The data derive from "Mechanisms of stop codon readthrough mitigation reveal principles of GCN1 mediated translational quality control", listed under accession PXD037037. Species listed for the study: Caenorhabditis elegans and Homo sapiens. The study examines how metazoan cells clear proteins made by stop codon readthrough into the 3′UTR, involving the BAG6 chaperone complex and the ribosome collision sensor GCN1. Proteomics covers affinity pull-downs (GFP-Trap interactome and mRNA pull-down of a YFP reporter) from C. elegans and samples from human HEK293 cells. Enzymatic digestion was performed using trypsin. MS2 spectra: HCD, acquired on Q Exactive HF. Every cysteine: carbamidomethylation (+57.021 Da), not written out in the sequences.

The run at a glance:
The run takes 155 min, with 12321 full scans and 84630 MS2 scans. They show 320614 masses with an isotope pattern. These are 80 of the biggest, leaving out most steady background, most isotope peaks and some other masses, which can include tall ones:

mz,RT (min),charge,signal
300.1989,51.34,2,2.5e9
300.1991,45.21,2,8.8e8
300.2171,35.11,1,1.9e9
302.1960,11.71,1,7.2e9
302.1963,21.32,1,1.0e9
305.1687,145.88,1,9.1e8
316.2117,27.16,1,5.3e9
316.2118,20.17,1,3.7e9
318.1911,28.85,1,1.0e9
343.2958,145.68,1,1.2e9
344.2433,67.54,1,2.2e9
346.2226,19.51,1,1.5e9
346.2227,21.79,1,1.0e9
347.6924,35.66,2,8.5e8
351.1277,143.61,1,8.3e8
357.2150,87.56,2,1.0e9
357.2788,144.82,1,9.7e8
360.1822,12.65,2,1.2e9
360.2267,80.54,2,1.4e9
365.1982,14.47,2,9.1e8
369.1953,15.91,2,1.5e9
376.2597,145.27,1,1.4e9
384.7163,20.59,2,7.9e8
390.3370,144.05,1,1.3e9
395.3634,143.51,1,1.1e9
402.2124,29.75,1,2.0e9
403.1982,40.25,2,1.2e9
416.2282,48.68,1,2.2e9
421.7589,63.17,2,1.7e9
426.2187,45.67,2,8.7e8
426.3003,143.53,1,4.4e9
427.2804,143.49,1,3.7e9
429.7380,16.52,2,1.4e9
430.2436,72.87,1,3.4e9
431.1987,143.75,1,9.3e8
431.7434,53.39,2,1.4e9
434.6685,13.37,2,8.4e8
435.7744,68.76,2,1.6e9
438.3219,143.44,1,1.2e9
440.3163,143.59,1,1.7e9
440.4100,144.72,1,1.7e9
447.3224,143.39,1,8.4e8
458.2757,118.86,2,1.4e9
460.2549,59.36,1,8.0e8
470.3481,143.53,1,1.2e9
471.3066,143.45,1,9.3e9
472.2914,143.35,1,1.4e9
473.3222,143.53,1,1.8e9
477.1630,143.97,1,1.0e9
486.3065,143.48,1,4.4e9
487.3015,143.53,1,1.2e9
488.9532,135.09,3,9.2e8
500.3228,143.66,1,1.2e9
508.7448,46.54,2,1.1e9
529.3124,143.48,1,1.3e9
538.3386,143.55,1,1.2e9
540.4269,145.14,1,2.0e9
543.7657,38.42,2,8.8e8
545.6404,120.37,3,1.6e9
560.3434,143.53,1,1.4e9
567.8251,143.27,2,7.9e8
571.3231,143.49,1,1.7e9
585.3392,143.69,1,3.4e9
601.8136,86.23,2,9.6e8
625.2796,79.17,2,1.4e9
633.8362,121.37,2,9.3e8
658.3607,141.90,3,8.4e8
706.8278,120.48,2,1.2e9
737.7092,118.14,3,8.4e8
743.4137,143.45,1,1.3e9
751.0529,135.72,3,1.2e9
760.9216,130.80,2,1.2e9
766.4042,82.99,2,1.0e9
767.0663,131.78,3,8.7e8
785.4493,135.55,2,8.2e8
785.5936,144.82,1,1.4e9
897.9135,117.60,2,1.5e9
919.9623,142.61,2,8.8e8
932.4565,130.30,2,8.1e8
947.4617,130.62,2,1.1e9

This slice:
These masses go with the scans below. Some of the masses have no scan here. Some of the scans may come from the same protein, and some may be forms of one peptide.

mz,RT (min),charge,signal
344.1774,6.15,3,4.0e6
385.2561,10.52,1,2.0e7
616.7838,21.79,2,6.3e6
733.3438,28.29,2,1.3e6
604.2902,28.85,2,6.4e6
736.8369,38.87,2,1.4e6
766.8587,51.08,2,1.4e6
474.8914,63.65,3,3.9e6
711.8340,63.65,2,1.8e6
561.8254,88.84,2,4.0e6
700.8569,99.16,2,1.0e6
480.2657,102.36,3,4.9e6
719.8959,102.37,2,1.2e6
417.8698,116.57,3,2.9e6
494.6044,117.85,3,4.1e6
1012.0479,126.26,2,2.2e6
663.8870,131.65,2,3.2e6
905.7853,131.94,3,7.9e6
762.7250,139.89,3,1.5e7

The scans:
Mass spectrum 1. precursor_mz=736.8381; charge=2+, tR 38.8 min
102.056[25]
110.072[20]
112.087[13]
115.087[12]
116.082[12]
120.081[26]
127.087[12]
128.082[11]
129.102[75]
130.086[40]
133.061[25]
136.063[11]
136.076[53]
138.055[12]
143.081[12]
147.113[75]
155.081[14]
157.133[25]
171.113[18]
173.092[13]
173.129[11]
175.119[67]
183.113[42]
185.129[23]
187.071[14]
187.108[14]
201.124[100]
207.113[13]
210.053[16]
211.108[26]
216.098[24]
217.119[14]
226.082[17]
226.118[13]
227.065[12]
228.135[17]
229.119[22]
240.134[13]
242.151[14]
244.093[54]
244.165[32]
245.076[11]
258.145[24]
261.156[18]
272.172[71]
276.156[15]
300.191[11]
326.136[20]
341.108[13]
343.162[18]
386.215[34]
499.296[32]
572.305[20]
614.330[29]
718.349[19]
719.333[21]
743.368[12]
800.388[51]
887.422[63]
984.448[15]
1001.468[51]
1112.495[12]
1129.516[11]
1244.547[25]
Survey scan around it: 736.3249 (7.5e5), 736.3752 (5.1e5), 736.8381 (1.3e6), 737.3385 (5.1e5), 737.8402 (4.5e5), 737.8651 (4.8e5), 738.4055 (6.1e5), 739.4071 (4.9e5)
Rank 1: EVDQNSGEDLNPR
Conf.: confident
Explained peaks:
102.056[25] = a1
110.072[20] = ?
112.087[13] = immonium R-NH3
115.087[12] = ?
116.082[12] = ?
120.081[26] = ?
127.087[12] = ?
128.082[11] = ?
129.102[75] = ?
130.086[40] = ?
133.061[25] = ?
136.063[11] = ?
136.076[53] = ?
138.055[12] = ?
143.081[12] = ?
147.113[75] = ?
155.081[14] = ?
157.133[25] = ?
171.113[18] = ?
173.092[13] = ?
173.129[11] = ?
175.119[67] = y1
183.113[42] = ?
185.129[23] = ?
187.071[14] = GE internal
187.108[14] = ?
201.124[100] = a2
207.113[13] = ?
210.053[16] = ?
211.108[26] = b2-H2O
216.098[24] = DQ-CO internal
217.119[14] = ?
226.082[17] = ?
226.118[13] = ?
227.065[12] = ED-H2O internal
228.135[17] = LN internal
229.119[22] = b2
240.134[13] = ?
242.151[14] = ?
244.093[54] = DQ internal
244.165[32] = ?
245.076[11] = ED internal
258.145[24] = ?
261.156[18] = ?
272.172[71] = y2
276.156[15] = ?
300.191[11] = ?
326.136[20] = b3-H2O
341.108[13] = ?
343.162[18] = VDQ internal
386.215[34] = y3
499.296[32] = y4
572.305[20] = ?
614.330[29] = y5
718.349[19] = ?
719.333[21] = ?
743.368[12] = y6
800.388[51] = y7
887.422[63] = y8
984.448[15] = y9-NH3
1001.468[51] = y9
1112.495[12] = y10-NH3
1129.516[11] = y10
1244.547[25] = y11

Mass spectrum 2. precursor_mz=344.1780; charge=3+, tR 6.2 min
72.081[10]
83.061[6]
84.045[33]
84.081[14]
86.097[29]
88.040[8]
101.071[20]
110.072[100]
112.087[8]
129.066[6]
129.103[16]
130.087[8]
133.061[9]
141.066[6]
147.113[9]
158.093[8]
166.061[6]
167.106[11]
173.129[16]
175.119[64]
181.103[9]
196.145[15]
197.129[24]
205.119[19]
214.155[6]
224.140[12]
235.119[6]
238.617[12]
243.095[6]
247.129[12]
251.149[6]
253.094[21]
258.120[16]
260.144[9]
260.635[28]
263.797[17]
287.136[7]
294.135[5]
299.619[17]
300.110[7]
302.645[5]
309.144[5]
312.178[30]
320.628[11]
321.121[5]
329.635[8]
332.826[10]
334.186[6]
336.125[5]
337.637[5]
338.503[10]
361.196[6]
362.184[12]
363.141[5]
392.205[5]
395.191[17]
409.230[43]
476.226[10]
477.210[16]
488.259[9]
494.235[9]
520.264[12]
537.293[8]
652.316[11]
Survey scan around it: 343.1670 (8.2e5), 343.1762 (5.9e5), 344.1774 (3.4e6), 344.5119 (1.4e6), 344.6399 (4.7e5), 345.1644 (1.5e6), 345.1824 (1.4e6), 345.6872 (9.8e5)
Rank 1: QLHDQPHR
Conf.: confident
Explained peaks:
72.081[10] = ?
83.061[6] = ?
84.045[33] = immonium Q-NH3
84.081[14] = ?
86.097[29] = immonium L/I
88.040[8] = immonium D
101.071[20] = a1
110.072[100] = immonium H
112.087[8] = immonium R-NH3
129.066[6] = ?
129.103[16] = ?
130.087[8] = ?
133.061[9] = ?
141.066[6] = ?
147.113[9] = ?
158.093[8] = y1-NH3
166.061[6] = ?
167.106[11] = ?
173.129[16] = ?
175.119[64] = y1
181.103[9] = b3-H2O++
196.145[15] = ?
197.129[24] = ?
205.119[19] = y3++
214.155[6] = a2
224.140[12] = b2-H2O
235.119[6] = PH internal
238.617[12] = b4-H2O++
243.095[6] = ?
247.129[12] = ?
251.149[6] = LH internal
253.094[21] = HD internal
258.120[16] = ?
260.144[9] = ?
260.635[28] = y4-NH3++
263.797[17] = y6+++
287.136[7] = ?
294.135[5] = ?
299.619[17] = ?
300.110[7] = ?
302.645[5] = b5-H2O++
309.144[5] = ?
312.178[30] = y2
320.628[11] = ?
321.121[5] = ?
329.635[8] = ?
332.826[10] = ?
334.186[6] = ?
336.125[5] = ?
337.637[5] = ?
338.503[10] = precursor-NH3+++
361.196[6] = b3-H2O
362.184[12] = b3-NH3
363.141[5] = ?
392.205[5] = y3-NH3
395.191[17] = y6++
409.230[43] = y3
476.226[10] = b4-H2O
477.210[16] = b4-NH3
488.259[9] = ?
494.235[9] = b4
520.264[12] = y4-NH3
537.293[8] = y4
652.316[11] = y5

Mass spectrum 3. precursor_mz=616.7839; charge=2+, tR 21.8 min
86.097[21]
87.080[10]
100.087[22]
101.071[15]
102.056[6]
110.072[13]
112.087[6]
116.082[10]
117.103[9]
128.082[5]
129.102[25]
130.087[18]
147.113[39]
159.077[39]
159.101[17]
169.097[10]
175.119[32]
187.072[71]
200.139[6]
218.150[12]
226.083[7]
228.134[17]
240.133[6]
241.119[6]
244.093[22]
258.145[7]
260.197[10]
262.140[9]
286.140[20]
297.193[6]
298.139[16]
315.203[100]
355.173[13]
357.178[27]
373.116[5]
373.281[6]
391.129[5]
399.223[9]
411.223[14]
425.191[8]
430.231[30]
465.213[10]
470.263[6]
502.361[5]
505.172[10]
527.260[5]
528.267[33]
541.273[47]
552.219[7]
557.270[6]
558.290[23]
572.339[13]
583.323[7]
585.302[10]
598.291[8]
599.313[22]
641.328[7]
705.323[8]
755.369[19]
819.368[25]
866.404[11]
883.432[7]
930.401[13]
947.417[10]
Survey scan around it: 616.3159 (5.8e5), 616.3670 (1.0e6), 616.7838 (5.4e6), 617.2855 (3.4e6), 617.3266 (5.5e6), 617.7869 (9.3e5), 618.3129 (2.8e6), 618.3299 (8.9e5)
Rank 1: DAVQNM[Oxidation]GADPAK
Conf.: confident
Explained peaks:
86.097[21] = ?
87.080[10] = ?
100.087[22] = ?
101.071[15] = immonium Q
102.056[6] = ?
110.072[13] = ?
112.087[6] = ?
116.082[10] = ?
117.103[9] = ?
128.082[5] = ?
129.102[25] = y1-H2O
130.087[18] = y1-NH3
147.113[39] = y1
159.077[39] = a2
159.101[17] = ?
169.097[10] = PA internal
175.119[32] = ?
187.072[71] = b2
200.139[6] = y2-H2O
218.150[12] = y2
226.083[7] = ?
228.134[17] = VQ internal
240.133[6] = ?
241.119[6] = ?
244.093[22] = GAD internal
258.145[7] = a3
260.197[10] = ?
262.140[9] = ?
286.140[20] = b3
297.193[6] = y3-H2O
298.139[16] = ?
315.203[100] = y3
355.173[13] = ?
357.178[27] = ?
373.116[5] = ?
373.281[6] = ?
391.129[5] = M[Oxidation]GAD internal
399.223[9] = ?
411.223[14] = ?
425.191[8] = ?
430.231[30] = y4
465.213[10] = y9-H2O++
470.263[6] = ?
502.361[5] = ?
505.172[10] = ?
527.260[5] = ?
528.267[33] = ?
541.273[47] = ?
552.219[7] = ?
557.270[6] = ?
558.290[23] = y6
572.339[13] = ?
583.323[7] = ?
585.302[10] = ?
598.291[8] = ?
599.313[22] = ?
641.328[7] = y7-CH4SO
705.323[8] = y7
755.369[19] = y8-CH4SO
819.368[25] = y8
866.404[11] = ?
883.432[7] = y9-CH4SO
930.401[13] = y9-NH3
947.417[10] = y9

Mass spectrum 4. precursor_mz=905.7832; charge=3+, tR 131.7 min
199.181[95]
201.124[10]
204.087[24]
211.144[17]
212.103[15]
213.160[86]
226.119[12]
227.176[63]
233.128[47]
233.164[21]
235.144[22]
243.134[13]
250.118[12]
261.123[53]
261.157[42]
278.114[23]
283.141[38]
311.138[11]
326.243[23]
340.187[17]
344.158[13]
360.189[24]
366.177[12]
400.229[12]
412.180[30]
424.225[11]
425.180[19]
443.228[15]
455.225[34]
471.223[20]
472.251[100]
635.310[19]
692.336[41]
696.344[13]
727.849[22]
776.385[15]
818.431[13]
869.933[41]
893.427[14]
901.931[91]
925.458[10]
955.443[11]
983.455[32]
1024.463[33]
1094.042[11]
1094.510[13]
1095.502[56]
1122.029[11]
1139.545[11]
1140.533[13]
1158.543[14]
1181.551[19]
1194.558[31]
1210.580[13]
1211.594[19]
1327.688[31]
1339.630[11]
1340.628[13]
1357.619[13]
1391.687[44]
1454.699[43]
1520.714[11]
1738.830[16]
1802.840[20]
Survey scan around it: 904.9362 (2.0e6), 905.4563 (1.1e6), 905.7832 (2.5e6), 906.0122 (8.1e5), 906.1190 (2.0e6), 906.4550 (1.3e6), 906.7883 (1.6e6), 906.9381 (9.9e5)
Rank 1: LVIFYNYPGQEPISM[Oxidation]EGTELRDK
Conf.: fairly confident
Explained peaks:
199.181[95] = ?
201.124[10] = ?
204.087[24] = ?
211.144[17] = ?
212.103[15] = ?
213.160[86] = b2
226.119[12] = ?
227.176[63] = ?
233.128[47] = ?
233.164[21] = ?
235.144[22] = ?
243.134[13] = ?
250.118[12] = ?
261.123[53] = ?
261.157[42] = ?
278.114[23] = ?
283.141[38] = PGQ internal
311.138[11] = ?
326.243[23] = b3
340.187[17] = EPI internal
344.158[13] = ?
360.189[24] = ?
366.177[12] = ?
400.229[12] = y3-H2O
412.180[30] = PGQE internal
424.225[11] = IFY internal
425.180[19] = FYN internal
443.228[15] = ?
455.225[34] = ?
471.223[20] = ?
472.251[100] = ?
635.310[19] = ?
692.336[41] = ?
696.344[13] = y12++
727.849[22] = ?
776.385[15] = ?
818.431[13] = y7
869.933[41] = y16-CH4SO++
893.427[14] = y16-NH3++
901.931[91] = y16++
925.458[10] = ?
955.443[11] = ?
983.455[32] = y17++
1024.463[33] = ?
1094.042[11] = ?
1094.510[13] = y9
1095.502[56] = ?
1122.029[11] = y19++
1139.545[11] = ?
1140.533[13] = ?
1158.543[14] = ?
1181.551[19] = y10
1194.558[31] = ?
1210.580[13] = ?
1211.594[19] = ?
1327.688[31] = y12-CH4SO
1339.630[11] = ?
1340.628[13] = ?
1357.619[13] = ?
1391.687[44] = y12
1454.699[43] = ?
1520.714[11] = y13
1738.830[16] = ?
1802.840[20] = y16

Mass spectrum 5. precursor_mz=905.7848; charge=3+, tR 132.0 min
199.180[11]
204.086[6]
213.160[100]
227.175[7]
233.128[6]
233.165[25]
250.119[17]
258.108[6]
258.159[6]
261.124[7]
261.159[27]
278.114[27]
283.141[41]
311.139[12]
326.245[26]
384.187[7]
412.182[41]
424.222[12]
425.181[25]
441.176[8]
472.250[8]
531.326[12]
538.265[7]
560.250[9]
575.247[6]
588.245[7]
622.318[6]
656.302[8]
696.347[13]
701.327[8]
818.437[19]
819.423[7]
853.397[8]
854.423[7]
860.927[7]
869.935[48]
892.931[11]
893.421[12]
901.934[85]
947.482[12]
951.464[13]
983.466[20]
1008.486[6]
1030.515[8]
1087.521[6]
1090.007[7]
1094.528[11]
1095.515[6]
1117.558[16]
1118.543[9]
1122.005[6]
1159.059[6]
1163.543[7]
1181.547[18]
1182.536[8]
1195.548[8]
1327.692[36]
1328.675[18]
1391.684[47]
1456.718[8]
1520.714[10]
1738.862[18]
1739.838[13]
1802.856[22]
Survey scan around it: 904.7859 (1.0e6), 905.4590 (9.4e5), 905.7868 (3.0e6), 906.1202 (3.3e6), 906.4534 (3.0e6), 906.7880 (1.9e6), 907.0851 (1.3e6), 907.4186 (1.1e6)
Same precursor as scan 4 and at about the same time. The peaks in common include that scan's y10, y12, y12++, y13, y16, y16++, y17++ and y19++.
Rank 1: LVIFYNYPGQEPISM[Oxidation]EGTELRDK
Conf.: confident
Explained peaks:
199.180[11] = ?
204.086[6] = ?
213.160[100] = b2
227.175[7] = ?
233.128[6] = YP-CO internal
233.165[25] = IF-CO internal
250.119[17] = YN-CO internal
258.108[6] = QE internal
258.159[6] = ?
261.124[7] = YP internal
261.159[27] = IF internal
278.114[27] = YN internal
283.141[41] = PGQ internal
311.139[12] = FY internal
326.245[26] = b3
384.187[7] = ?
412.182[41] = PGQE internal
424.222[12] = IFY internal
425.181[25] = FYN internal
441.176[8] = YNY internal
472.250[8] = ?
531.326[12] = y4
538.265[7] = IFYN internal
560.250[9] = ?
575.247[6] = ?
588.245[7] = FYNY internal
622.318[6] = PGQEPI internal
656.302[8] = ?
696.347[13] = y12++
701.327[8] = ?
818.437[19] = y7
819.423[7] = ?
853.397[8] = y15++
854.423[7] = ?
860.927[7] = ?
869.935[48] = y16-CH4SO++
892.931[11] = y16-H2O++
893.421[12] = y16-NH3++
901.934[85] = y16++
947.482[12] = y8
951.464[13] = y17-CH4SO++
983.466[20] = y17++
1008.486[6] = ?
1030.515[8] = y9-CH4SO
1087.521[6] = ?
1090.007[7] = ?
1094.528[11] = y9
1095.515[6] = ?
1117.558[16] = ?
1118.543[9] = ?
1122.005[6] = y19++
1159.059[6] = ?
1163.543[7] = y10-H2O
1181.547[18] = y10
1182.536[8] = ?
1195.548[8] = y20++
1327.692[36] = y12-CH4SO
1328.675[18] = ?
1391.684[47] = y12
1456.718[8] = ?
1520.714[10] = y13
1738.862[18] = y16-CH4SO
1739.838[13] = ?
1802.856[22] = y16

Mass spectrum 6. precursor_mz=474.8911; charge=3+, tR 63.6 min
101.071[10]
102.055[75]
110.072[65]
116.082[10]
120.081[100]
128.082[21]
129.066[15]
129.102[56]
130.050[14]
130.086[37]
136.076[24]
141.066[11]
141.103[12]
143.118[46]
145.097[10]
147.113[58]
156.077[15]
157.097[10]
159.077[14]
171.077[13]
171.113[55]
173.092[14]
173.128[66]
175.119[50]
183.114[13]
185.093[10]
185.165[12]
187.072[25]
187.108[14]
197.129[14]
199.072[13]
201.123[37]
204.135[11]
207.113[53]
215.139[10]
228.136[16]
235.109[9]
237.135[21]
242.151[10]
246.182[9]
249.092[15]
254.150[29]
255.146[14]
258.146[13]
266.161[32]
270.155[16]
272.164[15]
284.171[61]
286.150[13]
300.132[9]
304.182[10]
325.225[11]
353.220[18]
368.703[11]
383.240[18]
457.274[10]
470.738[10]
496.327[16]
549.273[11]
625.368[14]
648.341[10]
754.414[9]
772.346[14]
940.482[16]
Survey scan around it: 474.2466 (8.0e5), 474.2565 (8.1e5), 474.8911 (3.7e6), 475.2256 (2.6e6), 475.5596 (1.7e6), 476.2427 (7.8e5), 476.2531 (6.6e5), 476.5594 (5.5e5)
Rank 1: M[Oxidation]TSFGEEELVHK
Conf.: confident
Explained peaks:
101.071[10] = ?
102.055[75] = immonium E
110.072[65] = immonium H
116.082[10] = ?
120.081[100] = immonium F
128.082[21] = ?
129.066[15] = ?
129.102[56] = y1-H2O
130.050[14] = ?
130.086[37] = y1-NH3
136.076[24] = ?
141.066[11] = ?
141.103[12] = ?
143.118[46] = ?
145.097[10] = ?
147.113[58] = y1
156.077[15] = ?
157.097[10] = ?
159.077[14] = ?
171.077[13] = ?
171.113[55] = ?
173.092[14] = ?
173.128[66] = ?
175.119[50] = ?
183.114[13] = ?
185.093[10] = b2-CH4SO
185.165[12] = ?
187.072[25] = ?
187.108[14] = ?
197.129[14] = ?
199.072[13] = ?
201.123[37] = ?
204.135[11] = ?
207.113[53] = ?
215.139[10] = ?
228.136[16] = ?
235.109[9] = ?
237.135[21] = ?
242.151[10] = ?
246.182[9] = ?
249.092[15] = b2
254.150[29] = ?
255.146[14] = ?
258.146[13] = ?
266.161[32] = y2-H2O
270.155[16] = ?
272.164[15] = ?
284.171[61] = y2
286.150[13] = ?
300.132[9] = ?
304.182[10] = y5-H2O++
325.225[11] = ?
353.220[18] = ?
368.703[11] = y6-H2O++
383.240[18] = y3
457.274[10] = ?
470.738[10] = y8++
496.327[16] = y4
549.273[11] = ?
625.368[14] = y5
648.341[10] = ?
754.414[9] = y6
772.346[14] = ?
940.482[16] = y8

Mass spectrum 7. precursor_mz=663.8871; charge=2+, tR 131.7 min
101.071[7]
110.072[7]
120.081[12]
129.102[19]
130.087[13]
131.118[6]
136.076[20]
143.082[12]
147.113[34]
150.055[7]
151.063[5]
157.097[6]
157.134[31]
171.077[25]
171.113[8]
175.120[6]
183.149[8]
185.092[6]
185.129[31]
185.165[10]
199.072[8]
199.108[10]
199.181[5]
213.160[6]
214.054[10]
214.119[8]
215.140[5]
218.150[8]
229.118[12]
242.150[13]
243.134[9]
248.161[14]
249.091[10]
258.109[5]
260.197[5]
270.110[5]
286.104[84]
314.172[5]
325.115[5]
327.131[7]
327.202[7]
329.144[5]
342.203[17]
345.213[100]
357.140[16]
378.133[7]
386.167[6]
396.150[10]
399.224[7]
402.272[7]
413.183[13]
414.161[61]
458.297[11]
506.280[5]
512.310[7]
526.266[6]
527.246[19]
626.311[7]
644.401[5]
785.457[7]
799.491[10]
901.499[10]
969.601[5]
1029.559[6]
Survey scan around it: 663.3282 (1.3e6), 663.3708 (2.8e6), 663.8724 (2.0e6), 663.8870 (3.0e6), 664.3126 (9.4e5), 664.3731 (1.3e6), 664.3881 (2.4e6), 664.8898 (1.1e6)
Rank 1: ALLQEQLEALAK
Conf.: confident
Explained peaks:
101.071[7] = immonium Q
110.072[7] = ?
120.081[12] = ?
129.102[19] = y1-H2O
130.087[13] = y1-NH3
131.118[6] = ?
136.076[20] = ?
143.082[12] = ?
147.113[34] = y1
150.055[7] = ?
151.063[5] = ?
157.097[6] = ?
157.134[31] = a2
171.077[25] = ?
171.113[8] = ?
175.120[6] = ?
183.149[8] = ?
185.092[6] = ?
185.129[31] = b2
185.165[10] = ?
199.072[8] = ?
199.108[10] = ?
199.181[5] = ?
213.160[6] = ?
214.054[10] = ?
214.119[8] = ?
215.140[5] = ?
218.150[8] = y2
229.118[12] = ?
242.150[13] = ?
243.134[9] = ?
248.161[14] = ?
249.091[10] = ?
258.109[5] = ?
260.197[5] = ?
270.110[5] = ?
286.104[84] = ?
314.172[5] = ?
325.115[5] = ?
327.131[7] = ?
327.202[7] = ?
329.144[5] = ?
342.203[17] = ?
345.213[100] = ?
357.140[16] = ?
378.133[7] = ?
386.167[6] = ?
396.150[10] = ?
399.224[7] = ?
402.272[7] = y4
413.183[13] = ?
414.161[61] = ?
458.297[11] = ?
506.280[5] = y9-H2O++
512.310[7] = ?
526.266[6] = ?
527.246[19] = ?
626.311[7] = ?
644.401[5] = y6
785.457[7] = ?
799.491[10] = ?
901.499[10] = y8
969.601[5] = ?
1029.559[6] = y9

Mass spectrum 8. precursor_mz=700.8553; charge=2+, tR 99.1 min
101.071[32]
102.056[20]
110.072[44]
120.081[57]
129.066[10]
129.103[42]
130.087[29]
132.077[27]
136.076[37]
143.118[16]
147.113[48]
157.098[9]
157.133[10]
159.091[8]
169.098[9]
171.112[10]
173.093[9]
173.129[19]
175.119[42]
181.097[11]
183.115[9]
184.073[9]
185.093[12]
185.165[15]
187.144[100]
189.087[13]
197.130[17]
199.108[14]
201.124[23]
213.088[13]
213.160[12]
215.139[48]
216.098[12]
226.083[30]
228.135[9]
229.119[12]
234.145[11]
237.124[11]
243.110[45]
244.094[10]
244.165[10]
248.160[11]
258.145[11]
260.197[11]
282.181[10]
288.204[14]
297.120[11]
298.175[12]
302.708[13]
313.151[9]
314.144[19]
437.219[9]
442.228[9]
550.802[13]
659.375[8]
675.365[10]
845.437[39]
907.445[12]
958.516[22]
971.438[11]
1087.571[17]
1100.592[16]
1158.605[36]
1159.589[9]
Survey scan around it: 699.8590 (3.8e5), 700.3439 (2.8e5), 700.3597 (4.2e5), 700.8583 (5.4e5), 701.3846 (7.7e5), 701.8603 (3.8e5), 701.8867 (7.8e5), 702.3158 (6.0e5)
Rank 1: NQAELGELEEIR
Conf.: fairly confident
Explained peaks:
101.071[32] = immonium Q
102.056[20] = immonium E
110.072[44] = ?
120.081[57] = ?
129.066[10] = ?
129.103[42] = ?
130.087[29] = ?
132.077[27] = ?
136.076[37] = ?
143.118[16] = ?
147.113[48] = ?
157.098[9] = ?
157.133[10] = ?
159.091[8] = ?
169.098[9] = ?
171.112[10] = ?
173.093[9] = ?
173.129[19] = ?
175.119[42] = y1
181.097[11] = ?
183.115[9] = ?
184.073[9] = ?
185.093[12] = ?
185.165[15] = ?
187.144[100] = ?
189.087[13] = ?
197.130[17] = ?
199.108[14] = ?
201.124[23] = ?
213.088[13] = ?
213.160[12] = ?
215.139[48] = ?
216.098[12] = ?
226.083[30] = b2-NH3
228.135[9] = ?
229.119[12] = ?
234.145[11] = ?
237.124[11] = ?
243.110[45] = b2
244.094[10] = ?
244.165[10] = ?
248.160[11] = ?
258.145[11] = ?
260.197[11] = ?
282.181[10] = ?
288.204[14] = y2
297.120[11] = b3-NH3
298.175[12] = ?
302.708[13] = ?
313.151[9] = ?
314.144[19] = b3
437.219[9] = ?
442.228[9] = QAEL internal
550.802[13] = ?
659.375[8] = y5
675.365[10] = ?
845.437[39] = y7
907.445[12] = ?
958.516[22] = y8
971.438[11] = ?
1087.571[17] = y9
1100.592[16] = ?
1158.605[36] = y10
1159.589[9] = ?

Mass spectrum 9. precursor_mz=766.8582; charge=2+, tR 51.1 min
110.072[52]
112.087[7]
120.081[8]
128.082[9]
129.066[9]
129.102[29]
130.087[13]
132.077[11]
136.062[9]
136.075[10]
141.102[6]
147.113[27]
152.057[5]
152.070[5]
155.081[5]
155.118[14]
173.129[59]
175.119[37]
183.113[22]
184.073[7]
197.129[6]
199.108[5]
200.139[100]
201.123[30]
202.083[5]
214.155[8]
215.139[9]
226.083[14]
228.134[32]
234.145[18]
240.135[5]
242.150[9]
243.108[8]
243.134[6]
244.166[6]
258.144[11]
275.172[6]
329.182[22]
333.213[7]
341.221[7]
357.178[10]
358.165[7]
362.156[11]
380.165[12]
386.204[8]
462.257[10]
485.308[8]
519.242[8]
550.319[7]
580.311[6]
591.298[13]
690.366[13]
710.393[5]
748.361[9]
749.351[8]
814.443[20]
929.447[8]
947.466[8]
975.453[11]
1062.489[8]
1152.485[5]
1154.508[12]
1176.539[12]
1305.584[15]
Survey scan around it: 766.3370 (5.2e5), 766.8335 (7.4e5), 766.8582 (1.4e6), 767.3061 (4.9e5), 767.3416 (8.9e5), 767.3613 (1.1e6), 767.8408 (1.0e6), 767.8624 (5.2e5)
Rank 1: NIENDEQVEEVSK
Conf.: confident
Explained peaks:
110.072[52] = ?
112.087[7] = ?
120.081[8] = ?
128.082[9] = ?
129.066[9] = ?
129.102[29] = y1-H2O
130.087[13] = y1-NH3
132.077[11] = ?
136.062[9] = ?
136.075[10] = ?
141.102[6] = ?
147.113[27] = y1
152.057[5] = ?
152.070[5] = ?
155.081[5] = ?
155.118[14] = ?
173.129[59] = ?
175.119[37] = ?
183.113[22] = ?
184.073[7] = ?
197.129[6] = ?
199.108[5] = ?
200.139[100] = a2
201.123[30] = ?
202.083[5] = ?
214.155[8] = ?
215.139[9] = ?
226.083[14] = ?
228.134[32] = b2
234.145[18] = y2
240.135[5] = ?
242.150[9] = ?
243.108[8] = ?
243.134[6] = ?
244.166[6] = ?
258.144[11] = ?
275.172[6] = ?
329.182[22] = a3
333.213[7] = y3
341.221[7] = ?
357.178[10] = b3
358.165[7] = ?
362.156[11] = ?
380.165[12] = ?
386.204[8] = ?
462.257[10] = y4
485.308[8] = ?
519.242[8] = ?
550.319[7] = ?
580.311[6] = ?
591.298[13] = y5
690.366[13] = y6
710.393[5] = ?
748.361[9] = ?
749.351[8] = ?
814.443[20] = ?
929.447[8] = ?
947.466[8] = y8
975.453[11] = ?
1062.489[8] = y9
1152.485[5] = ?
1154.508[12] = ?
1176.539[12] = y10
1305.584[15] = y11

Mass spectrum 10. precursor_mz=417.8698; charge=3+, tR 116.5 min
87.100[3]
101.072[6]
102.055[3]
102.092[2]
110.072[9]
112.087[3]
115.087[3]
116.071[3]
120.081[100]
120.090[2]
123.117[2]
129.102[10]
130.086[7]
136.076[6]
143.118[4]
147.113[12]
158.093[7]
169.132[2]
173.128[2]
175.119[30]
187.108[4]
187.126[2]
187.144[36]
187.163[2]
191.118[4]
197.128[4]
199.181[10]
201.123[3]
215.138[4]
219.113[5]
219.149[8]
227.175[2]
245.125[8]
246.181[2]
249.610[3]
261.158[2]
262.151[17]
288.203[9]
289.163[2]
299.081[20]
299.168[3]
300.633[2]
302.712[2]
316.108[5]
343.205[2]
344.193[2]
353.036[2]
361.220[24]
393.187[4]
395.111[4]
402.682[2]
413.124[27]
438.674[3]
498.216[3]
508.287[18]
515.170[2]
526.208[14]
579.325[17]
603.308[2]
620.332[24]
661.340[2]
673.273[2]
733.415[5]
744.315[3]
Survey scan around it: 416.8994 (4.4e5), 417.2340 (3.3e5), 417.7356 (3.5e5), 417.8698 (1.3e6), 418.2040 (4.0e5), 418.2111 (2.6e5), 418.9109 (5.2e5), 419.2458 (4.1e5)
Rank 1: CHN[Deamidated]LFAFVSR
Conf.: leaning
Explained peaks:
87.100[3] = ?
101.072[6] = ?
102.055[3] = ?
102.092[2] = ?
110.072[9] = immonium H
112.087[3] = immonium R-NH3
115.087[3] = ?
116.071[3] = ?
120.081[100] = immonium F
120.090[2] = ?
123.117[2] = ?
129.102[10] = ?
130.086[7] = ?
136.076[6] = ?
143.118[4] = ?
147.113[12] = ?
158.093[7] = y1-NH3
169.132[2] = ?
173.128[2] = ?
175.119[30] = y1
187.108[4] = VS internal
187.126[2] = ?
187.144[36] = ?
187.163[2] = ?
191.118[4] = FA-CO internal
197.128[4] = ?
199.181[10] = ?
201.123[3] = ?
215.138[4] = ?
219.113[5] = FA internal
219.149[8] = ?
227.175[2] = ?
245.125[8] = y2-NH3
246.181[2] = ?
249.610[3] = ?
261.158[2] = LF internal
262.151[17] = y2
288.203[9] = ?
289.163[2] = ?
299.081[20] = ?
299.168[3] = ?
300.633[2] = ?
302.712[2] = ?
316.108[5] = ?
343.205[2] = y3-H2O
344.193[2] = y3-NH3
353.036[2] = ?
361.220[24] = y3
393.187[4] = ?
395.111[4] = b3-H2O
402.682[2] = ?
413.124[27] = b3
438.674[3] = ?
498.216[3] = a4
508.287[18] = y4
515.170[2] = ?
526.208[14] = b4
579.325[17] = y5
603.308[2] = ?
620.332[24] = ?
661.340[2] = ?
673.273[2] = b5
733.415[5] = ?
744.315[3] = b6

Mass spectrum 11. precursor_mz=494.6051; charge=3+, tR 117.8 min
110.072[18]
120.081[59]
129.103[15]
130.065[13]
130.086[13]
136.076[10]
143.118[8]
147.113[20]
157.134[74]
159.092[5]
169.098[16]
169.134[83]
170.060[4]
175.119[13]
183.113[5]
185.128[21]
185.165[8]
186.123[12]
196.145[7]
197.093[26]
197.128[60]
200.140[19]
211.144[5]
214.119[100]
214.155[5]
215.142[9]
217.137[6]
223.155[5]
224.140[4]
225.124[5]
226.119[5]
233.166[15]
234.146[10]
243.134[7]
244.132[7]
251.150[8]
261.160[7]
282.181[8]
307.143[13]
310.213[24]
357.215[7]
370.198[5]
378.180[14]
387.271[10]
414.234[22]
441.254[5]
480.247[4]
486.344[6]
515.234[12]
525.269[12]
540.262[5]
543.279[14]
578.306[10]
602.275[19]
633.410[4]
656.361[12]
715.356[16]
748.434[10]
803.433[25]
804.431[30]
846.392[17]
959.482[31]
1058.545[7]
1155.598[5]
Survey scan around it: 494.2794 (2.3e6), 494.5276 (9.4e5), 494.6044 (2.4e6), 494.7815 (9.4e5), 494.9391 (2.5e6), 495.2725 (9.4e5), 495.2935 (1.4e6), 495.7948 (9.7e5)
Rank 1: VNIPVLMISHACK
Conf.: confident
Explained peaks:
110.072[18] = immonium H
120.081[59] = ?
129.103[15] = y1-H2O
130.065[13] = ?
130.086[13] = y1-NH3
136.076[10] = ?
143.118[8] = ?
147.113[20] = y1
157.134[74] = ?
159.092[5] = ?
169.098[16] = ?
169.134[83] = ?
170.060[4] = ?
175.119[13] = ?
183.113[5] = ?
185.128[21] = ?
185.165[8] = ?
186.123[12] = a2
196.145[7] = ?
197.093[26] = b2-NH3
197.128[60] = ?
200.140[19] = ?
211.144[5] = ?
214.119[100] = b2
214.155[5] = ?
215.142[9] = ?
217.137[6] = ?
223.155[5] = ?
224.140[4] = ?
225.124[5] = ?
226.119[5] = ?
233.166[15] = ?
234.146[10] = ?
243.134[7] = ?
244.132[7] = ?
251.150[8] = ?
261.160[7] = ?
282.181[8] = ?
307.143[13] = y2
310.213[24] = IPV internal
357.215[7] = ?
370.198[5] = ?
378.180[14] = y3
387.271[10] = ?
414.234[22] = ?
441.254[5] = PVLM internal
480.247[4] = y8++
486.344[6] = ?
515.234[12] = y4
525.269[12] = ?
540.262[5] = ?
543.279[14] = ?
578.306[10] = y10++
602.275[19] = y5
633.410[4] = ?
656.361[12] = ?
715.356[16] = y6
748.434[10] = ?
803.433[25] = ?
804.431[30] = ?
846.392[17] = y7
959.482[31] = y8
1058.545[7] = y9
1155.598[5] = y10
Likely interfering peptide: QLDFVIVR (2+), giving y1 = 175.12, y3 = 387.27, y4 = 486.34, y5 = 633.41, y6 = 748.43

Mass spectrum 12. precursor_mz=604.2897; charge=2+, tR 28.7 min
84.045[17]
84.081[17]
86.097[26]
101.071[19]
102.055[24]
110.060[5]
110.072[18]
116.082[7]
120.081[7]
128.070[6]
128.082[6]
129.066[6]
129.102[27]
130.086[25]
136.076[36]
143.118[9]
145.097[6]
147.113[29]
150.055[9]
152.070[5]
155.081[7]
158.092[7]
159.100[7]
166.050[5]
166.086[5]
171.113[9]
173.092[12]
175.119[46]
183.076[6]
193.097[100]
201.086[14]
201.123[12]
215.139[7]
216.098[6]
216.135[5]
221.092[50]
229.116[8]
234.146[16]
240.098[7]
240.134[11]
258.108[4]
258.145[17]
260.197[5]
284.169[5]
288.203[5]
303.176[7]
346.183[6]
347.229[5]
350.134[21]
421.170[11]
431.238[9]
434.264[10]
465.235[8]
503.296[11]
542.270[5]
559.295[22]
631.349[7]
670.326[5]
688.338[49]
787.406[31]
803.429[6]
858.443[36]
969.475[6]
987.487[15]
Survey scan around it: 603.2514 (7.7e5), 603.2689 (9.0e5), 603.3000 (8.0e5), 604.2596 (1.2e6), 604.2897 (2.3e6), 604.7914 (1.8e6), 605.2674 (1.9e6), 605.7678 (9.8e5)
Rank 1: GYEAVEQQQR
Conf.: confident
Explained peaks:
84.045[17] = immonium E-H2O
84.081[17] = ?
86.097[26] = ?
101.071[19] = immonium Q
102.055[24] = immonium E
110.060[5] = ?
110.072[18] = ?
116.082[7] = ?
120.081[7] = ?
128.070[6] = ?
128.082[6] = ?
129.066[6] = ?
129.102[27] = ?
130.086[25] = ?
136.076[36] = immonium Y
143.118[9] = AV-CO internal
145.097[6] = ?
147.113[29] = ?
150.055[9] = ?
152.070[5] = ?
155.081[7] = ?
158.092[7] = y1-NH3
159.100[7] = ?
166.050[5] = ?
166.086[5] = ?
171.113[9] = AV internal
173.092[12] = EA-CO internal
175.119[46] = y1
183.076[6] = EA-H2O internal
193.097[100] = a2
201.086[14] = EA internal
201.123[12] = VE-CO internal
215.139[7] = ?
216.098[6] = ?
216.135[5] = ?
221.092[50] = b2
229.116[8] = VE internal
234.146[16] = ?
240.098[7] = EQ-H2O internal
240.134[11] = ?
258.108[4] = EQ internal
258.145[17] = ?
260.197[5] = ?
284.169[5] = ?
288.203[5] = ?
303.176[7] = y2
346.183[6] = ?
347.229[5] = ?
350.134[21] = b3
421.170[11] = b4
431.238[9] = y3
434.264[10] = ?
465.235[8] = ?
503.296[11] = ?
542.270[5] = y4-NH3
559.295[22] = y4
631.349[7] = ?
670.326[5] = y5-H2O
688.338[49] = y5
787.406[31] = y6
803.429[6] = ?
858.443[36] = y7
969.475[6] = y8-H2O
987.487[15] = y8

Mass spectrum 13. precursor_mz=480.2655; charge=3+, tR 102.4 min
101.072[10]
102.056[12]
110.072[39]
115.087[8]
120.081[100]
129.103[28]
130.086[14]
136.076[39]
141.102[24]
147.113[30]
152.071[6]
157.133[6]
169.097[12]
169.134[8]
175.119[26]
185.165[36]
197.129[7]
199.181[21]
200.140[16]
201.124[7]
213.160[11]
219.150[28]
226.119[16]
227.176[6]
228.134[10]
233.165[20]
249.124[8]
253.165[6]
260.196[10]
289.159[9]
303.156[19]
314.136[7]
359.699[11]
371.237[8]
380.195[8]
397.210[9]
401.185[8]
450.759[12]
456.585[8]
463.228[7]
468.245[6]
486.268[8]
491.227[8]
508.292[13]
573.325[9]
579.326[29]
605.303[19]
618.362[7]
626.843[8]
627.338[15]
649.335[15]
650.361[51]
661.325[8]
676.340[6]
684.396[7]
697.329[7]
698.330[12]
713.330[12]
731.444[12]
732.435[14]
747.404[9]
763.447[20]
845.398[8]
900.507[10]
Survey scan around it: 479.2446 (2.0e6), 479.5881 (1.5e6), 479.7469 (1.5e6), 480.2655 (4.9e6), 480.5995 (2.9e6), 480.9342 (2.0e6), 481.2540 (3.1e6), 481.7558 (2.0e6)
Rank 1: APQLEHLAAGYLR
Conf.: confident
Explained peaks:
101.072[10] = immonium Q
102.056[12] = immonium E
110.072[39] = immonium H
115.087[8] = ?
120.081[100] = ?
129.103[28] = ?
130.086[14] = ?
136.076[39] = immonium Y
141.102[24] = a2
147.113[30] = ?
152.071[6] = ?
157.133[6] = ?
169.097[12] = b2
169.134[8] = ?
175.119[26] = y1
185.165[36] = ?
197.129[7] = ?
199.181[21] = ?
200.140[16] = ?
201.124[7] = ?
213.160[11] = ?
219.150[28] = ?
226.119[16] = ?
227.176[6] = ?
228.134[10] = ?
233.165[20] = ?
249.124[8] = ?
253.165[6] = ?
260.196[10] = ?
289.159[9] = ?
303.156[19] = ?
314.136[7] = ?
359.699[11] = ?
371.237[8] = ?
380.195[8] = LEH internal
397.210[9] = ?
401.185[8] = ?
450.759[12] = y8++
456.585[8] = y12+++
463.228[7] = ?
468.245[6] = PQLE internal
486.268[8] = ?
491.227[8] = ?
508.292[13] = y4
573.325[9] = ?
579.326[29] = y5
605.303[19] = PQLEH internal
618.362[7] = ?
626.843[8] = y11-H2O++
627.338[15] = y11-NH3++
649.335[15] = ?
650.361[51] = y6
661.325[8] = ?
676.340[6] = b6
684.396[7] = ?
697.329[7] = ?
698.330[12] = ?
713.330[12] = ?
731.444[12] = ?
732.435[14] = ?
747.404[9] = ?
763.447[20] = y7
845.398[8] = ?
900.507[10] = y8

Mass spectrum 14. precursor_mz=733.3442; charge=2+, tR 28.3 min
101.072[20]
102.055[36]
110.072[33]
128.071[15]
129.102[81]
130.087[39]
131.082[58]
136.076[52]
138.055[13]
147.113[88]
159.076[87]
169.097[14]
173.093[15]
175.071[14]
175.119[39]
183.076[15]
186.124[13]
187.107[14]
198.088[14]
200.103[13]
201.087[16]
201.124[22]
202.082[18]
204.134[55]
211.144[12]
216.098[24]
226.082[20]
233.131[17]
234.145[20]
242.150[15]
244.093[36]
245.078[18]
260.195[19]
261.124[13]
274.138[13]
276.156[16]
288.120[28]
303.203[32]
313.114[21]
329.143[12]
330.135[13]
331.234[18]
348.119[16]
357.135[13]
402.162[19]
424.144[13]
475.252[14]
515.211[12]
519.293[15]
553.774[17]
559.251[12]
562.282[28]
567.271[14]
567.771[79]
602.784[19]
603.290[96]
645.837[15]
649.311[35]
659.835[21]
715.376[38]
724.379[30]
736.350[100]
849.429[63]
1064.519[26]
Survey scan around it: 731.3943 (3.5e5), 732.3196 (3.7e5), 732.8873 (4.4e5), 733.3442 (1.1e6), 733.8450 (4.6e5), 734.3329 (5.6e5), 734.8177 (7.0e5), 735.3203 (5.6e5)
Rank 1: SAENSQISSSGDVGK
Conf.: confident
Explained peaks:
101.072[20] = immonium Q
102.055[36] = immonium E
110.072[33] = ?
128.071[15] = ?
129.102[81] = y1-H2O
130.087[39] = y1-NH3
131.082[58] = a2
136.076[52] = ?
138.055[13] = ?
147.113[88] = y1
159.076[87] = b2
169.097[14] = ?
173.093[15] = ?
175.071[14] = ?
175.119[39] = ?
183.076[15] = ?
186.124[13] = y2-H2O
187.107[14] = y2-NH3
198.088[14] = ?
200.103[13] = ?
201.087[16] = ?
201.124[22] = ?
202.082[18] = ?
204.134[55] = y2
211.144[12] = ?
216.098[24] = ?
226.082[20] = ?
233.131[17] = ?
234.145[20] = ?
242.150[15] = ?
244.093[36] = ?
245.078[18] = ?
260.195[19] = ?
261.124[13] = ?
274.138[13] = ?
276.156[16] = ?
288.120[28] = b3
303.203[32] = y3
313.114[21] = ?
329.143[12] = GDVG internal
330.135[13] = ?
331.234[18] = ?
348.119[16] = ?
357.135[13] = ?
402.162[19] = b4
424.144[13] = ?
475.252[14] = y5
515.211[12] = ?
519.293[15] = ?
553.774[17] = ?
559.251[12] = ?
562.282[28] = y6
567.271[14] = ?
567.771[79] = ?
602.784[19] = ?
603.290[96] = ?
645.837[15] = ?
649.311[35] = y7
659.835[21] = ?
715.376[38] = ?
724.379[30] = ?
736.350[100] = y8
849.429[63] = y9
1064.519[26] = y11

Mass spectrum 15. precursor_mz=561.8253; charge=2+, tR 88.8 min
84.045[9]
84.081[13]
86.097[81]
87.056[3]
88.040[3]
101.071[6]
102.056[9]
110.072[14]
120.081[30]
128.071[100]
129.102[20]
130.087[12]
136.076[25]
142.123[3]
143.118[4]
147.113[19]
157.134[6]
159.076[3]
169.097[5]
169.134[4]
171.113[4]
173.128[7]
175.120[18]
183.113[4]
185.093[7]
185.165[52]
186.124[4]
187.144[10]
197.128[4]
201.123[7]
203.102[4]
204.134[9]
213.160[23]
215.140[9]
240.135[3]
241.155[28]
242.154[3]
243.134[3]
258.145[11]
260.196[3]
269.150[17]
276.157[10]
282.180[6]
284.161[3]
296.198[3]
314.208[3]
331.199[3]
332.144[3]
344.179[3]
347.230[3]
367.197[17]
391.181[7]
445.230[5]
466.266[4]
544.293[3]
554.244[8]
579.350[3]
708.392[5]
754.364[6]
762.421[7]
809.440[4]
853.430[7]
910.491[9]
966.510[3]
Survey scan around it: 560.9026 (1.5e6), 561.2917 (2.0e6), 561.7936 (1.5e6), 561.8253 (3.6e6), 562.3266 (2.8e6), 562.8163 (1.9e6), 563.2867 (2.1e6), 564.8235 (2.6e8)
Rank 1: VLTTELVYGK
Conf.: confident
Explained peaks:
84.045[9] = immonium E-H2O
84.081[13] = immonium K-NH3
86.097[81] = immonium L/I
87.056[3] = ?
88.040[3] = ?
101.071[6] = ?
102.056[9] = immonium E
110.072[14] = ?
120.081[30] = ?
128.071[100] = ?
129.102[20] = y1-H2O
130.087[12] = y1-NH3
136.076[25] = immonium Y
142.123[3] = ?
143.118[4] = ?
147.113[19] = y1
157.134[6] = ?
159.076[3] = ?
169.097[5] = ?
169.134[4] = ?
171.113[4] = ?
173.128[7] = ?
175.120[18] = ?
183.113[4] = ?
185.093[7] = ?
185.165[52] = a2
186.124[4] = y2-H2O
187.144[10] = ?
197.128[4] = ?
201.123[7] = ?
203.102[4] = ?
204.134[9] = y2
213.160[23] = b2
215.140[9] = ?
240.135[3] = ?
241.155[28] = ?
242.154[3] = ?
243.134[3] = ?
258.145[11] = ?
260.196[3] = ?
269.150[17] = ?
276.157[10] = ?
282.180[6] = ?
284.161[3] = ?
296.198[3] = b3-H2O
314.208[3] = b3
331.199[3] = ?
332.144[3] = TTE internal
344.179[3] = TEL internal
347.230[3] = ?
367.197[17] = y3
391.181[7] = ?
445.230[5] = LTTE internal
466.266[4] = y4
544.293[3] = b5
554.244[8] = ?
579.350[3] = y5
708.392[5] = y6
754.364[6] = ?
762.421[7] = ?
809.440[4] = y7
853.430[7] = ?
910.491[9] = y8
966.510[3] = ?

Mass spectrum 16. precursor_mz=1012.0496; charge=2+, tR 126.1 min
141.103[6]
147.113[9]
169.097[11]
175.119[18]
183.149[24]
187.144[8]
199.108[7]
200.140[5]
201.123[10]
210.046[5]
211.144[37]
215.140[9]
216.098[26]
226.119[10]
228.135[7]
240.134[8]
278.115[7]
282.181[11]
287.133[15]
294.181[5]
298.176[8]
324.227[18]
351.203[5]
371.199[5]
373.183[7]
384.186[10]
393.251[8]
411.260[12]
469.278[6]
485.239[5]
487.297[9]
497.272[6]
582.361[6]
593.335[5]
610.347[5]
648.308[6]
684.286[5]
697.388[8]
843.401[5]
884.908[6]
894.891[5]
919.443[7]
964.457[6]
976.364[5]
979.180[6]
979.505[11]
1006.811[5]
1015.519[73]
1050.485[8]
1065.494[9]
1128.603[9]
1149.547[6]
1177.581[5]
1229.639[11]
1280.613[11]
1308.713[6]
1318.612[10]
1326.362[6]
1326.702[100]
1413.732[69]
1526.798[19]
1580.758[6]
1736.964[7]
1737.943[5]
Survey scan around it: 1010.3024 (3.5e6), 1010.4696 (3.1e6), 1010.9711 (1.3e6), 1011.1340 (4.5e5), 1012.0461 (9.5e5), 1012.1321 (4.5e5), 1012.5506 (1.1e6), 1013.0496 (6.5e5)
Rank 1: TNAPLLSPTLPSTNEALQR
Conf.: confident
Explained peaks:
141.103[6] = AP-CO internal
147.113[9] = ?
169.097[11] = AP internal
175.119[18] = y1
183.149[24] = PL-CO internal
187.144[8] = TL-CO internal
199.108[7] = PT internal
200.140[5] = ?
201.123[10] = LS internal
210.046[5] = ?
211.144[37] = PL internal
215.140[9] = TL internal
216.098[26] = b2
226.119[10] = ?
228.135[7] = ?
240.134[8] = ?
278.115[7] = ?
282.181[11] = APL internal
287.133[15] = b3
294.181[5] = ?
298.176[8] = LSP internal
324.227[18] = PLL internal
351.203[5] = ?
371.199[5] = ?
373.183[7] = ?
384.186[10] = b4
393.251[8] = ?
411.260[12] = PLLS internal
469.278[6] = a5
485.239[5] = ?
487.297[9] = y4
497.272[6] = b5
582.361[6] = a6
593.335[5] = b6-NH3
610.347[5] = b6
648.308[6] = ?
684.286[5] = ?
697.388[8] = b7
843.401[5] = ?
884.908[6] = ?
894.891[5] = ?
919.443[7] = ?
964.457[6] = ?
976.364[5] = ?
979.180[6] = ?
979.505[11] = ?
1006.811[5] = ?
1015.519[73] = y9
1050.485[8] = ?
1065.494[9] = ?
1128.603[9] = y10
1149.547[6] = ?
1177.581[5] = ?
1229.639[11] = y11
1280.613[11] = ?
1308.713[6] = ?
1318.612[10] = ?
1326.362[6] = ?
1326.702[100] = y12
1413.732[69] = y13
1526.798[19] = y14
1580.758[6] = ?
1736.964[7] = y16
1737.943[5] = ?

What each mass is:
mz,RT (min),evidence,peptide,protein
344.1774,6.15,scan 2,QLHDQPHR,vit-1
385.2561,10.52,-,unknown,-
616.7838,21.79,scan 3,DAVQNM[Oxidation]GADPAK,aco-1
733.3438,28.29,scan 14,SAENSQISSSGDVGK,mel-46
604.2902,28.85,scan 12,GYEAVEQQQR,vit-1
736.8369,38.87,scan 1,EVDQNSGEDLNPR,mog-5
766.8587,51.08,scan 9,NIENDEQVEEVSK,Signal recognition particle 14 kDa protein (O16928)
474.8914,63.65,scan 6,M[Oxidation]TSFGEEELVHK,C18B12.4
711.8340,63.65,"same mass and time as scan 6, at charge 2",M[Oxidation]TSFGEEELVHK,C18B12.4
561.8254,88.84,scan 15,VLTTELVYGK,coq-8
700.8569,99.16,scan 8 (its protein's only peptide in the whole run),NQAELGELEEIR,EEED8.2 (rests on one peptide)
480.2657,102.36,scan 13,APQLEHLAAGYLR,mel-46
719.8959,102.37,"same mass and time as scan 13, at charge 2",APQLEHLAAGYLR,mel-46
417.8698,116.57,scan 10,CHN[Deamidated]LFAFVSR (uncertain),"C18B12.4, if the peptide is right"
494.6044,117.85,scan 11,VNIPVLMISHACK,C18B12.4
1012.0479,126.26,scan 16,TNAPLLSPTLPSTNEALQR,coq-8
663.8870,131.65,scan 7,ALLQEQLEALAK,obr-1
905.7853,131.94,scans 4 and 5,LVIFYNYPGQEPISM[Oxidation]EGTELRDK,C18B12.4
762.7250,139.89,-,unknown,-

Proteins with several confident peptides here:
- Scans 2 and 12: 2 peptides of Vitellogenin-1 (vit-1, P55155). These scans cover residues 1146-1153 and 1559-1568 of its 1616 residues.
- Scans 4, 5, 6 and 11: 3 peptides of RING-type domain-containing protein (C18B12.4, Q9XX98). These scans cover residues 34-45 and 126-161 of its 456 residues. Scan 10 may belong here too.
- Scans 13 and 14: 2 peptides of ATP-dependent RNA helicase (mel-46, G5ED26). These scans cover residues 586-600 and 936-948 of its 973 residues.
- Scans 15 and 16: 2 peptides of Atypical kinase coq-8, mitochondrial (coq-8, Q18486). These scans cover residues 68-86 and 541-550 of its 755 residues.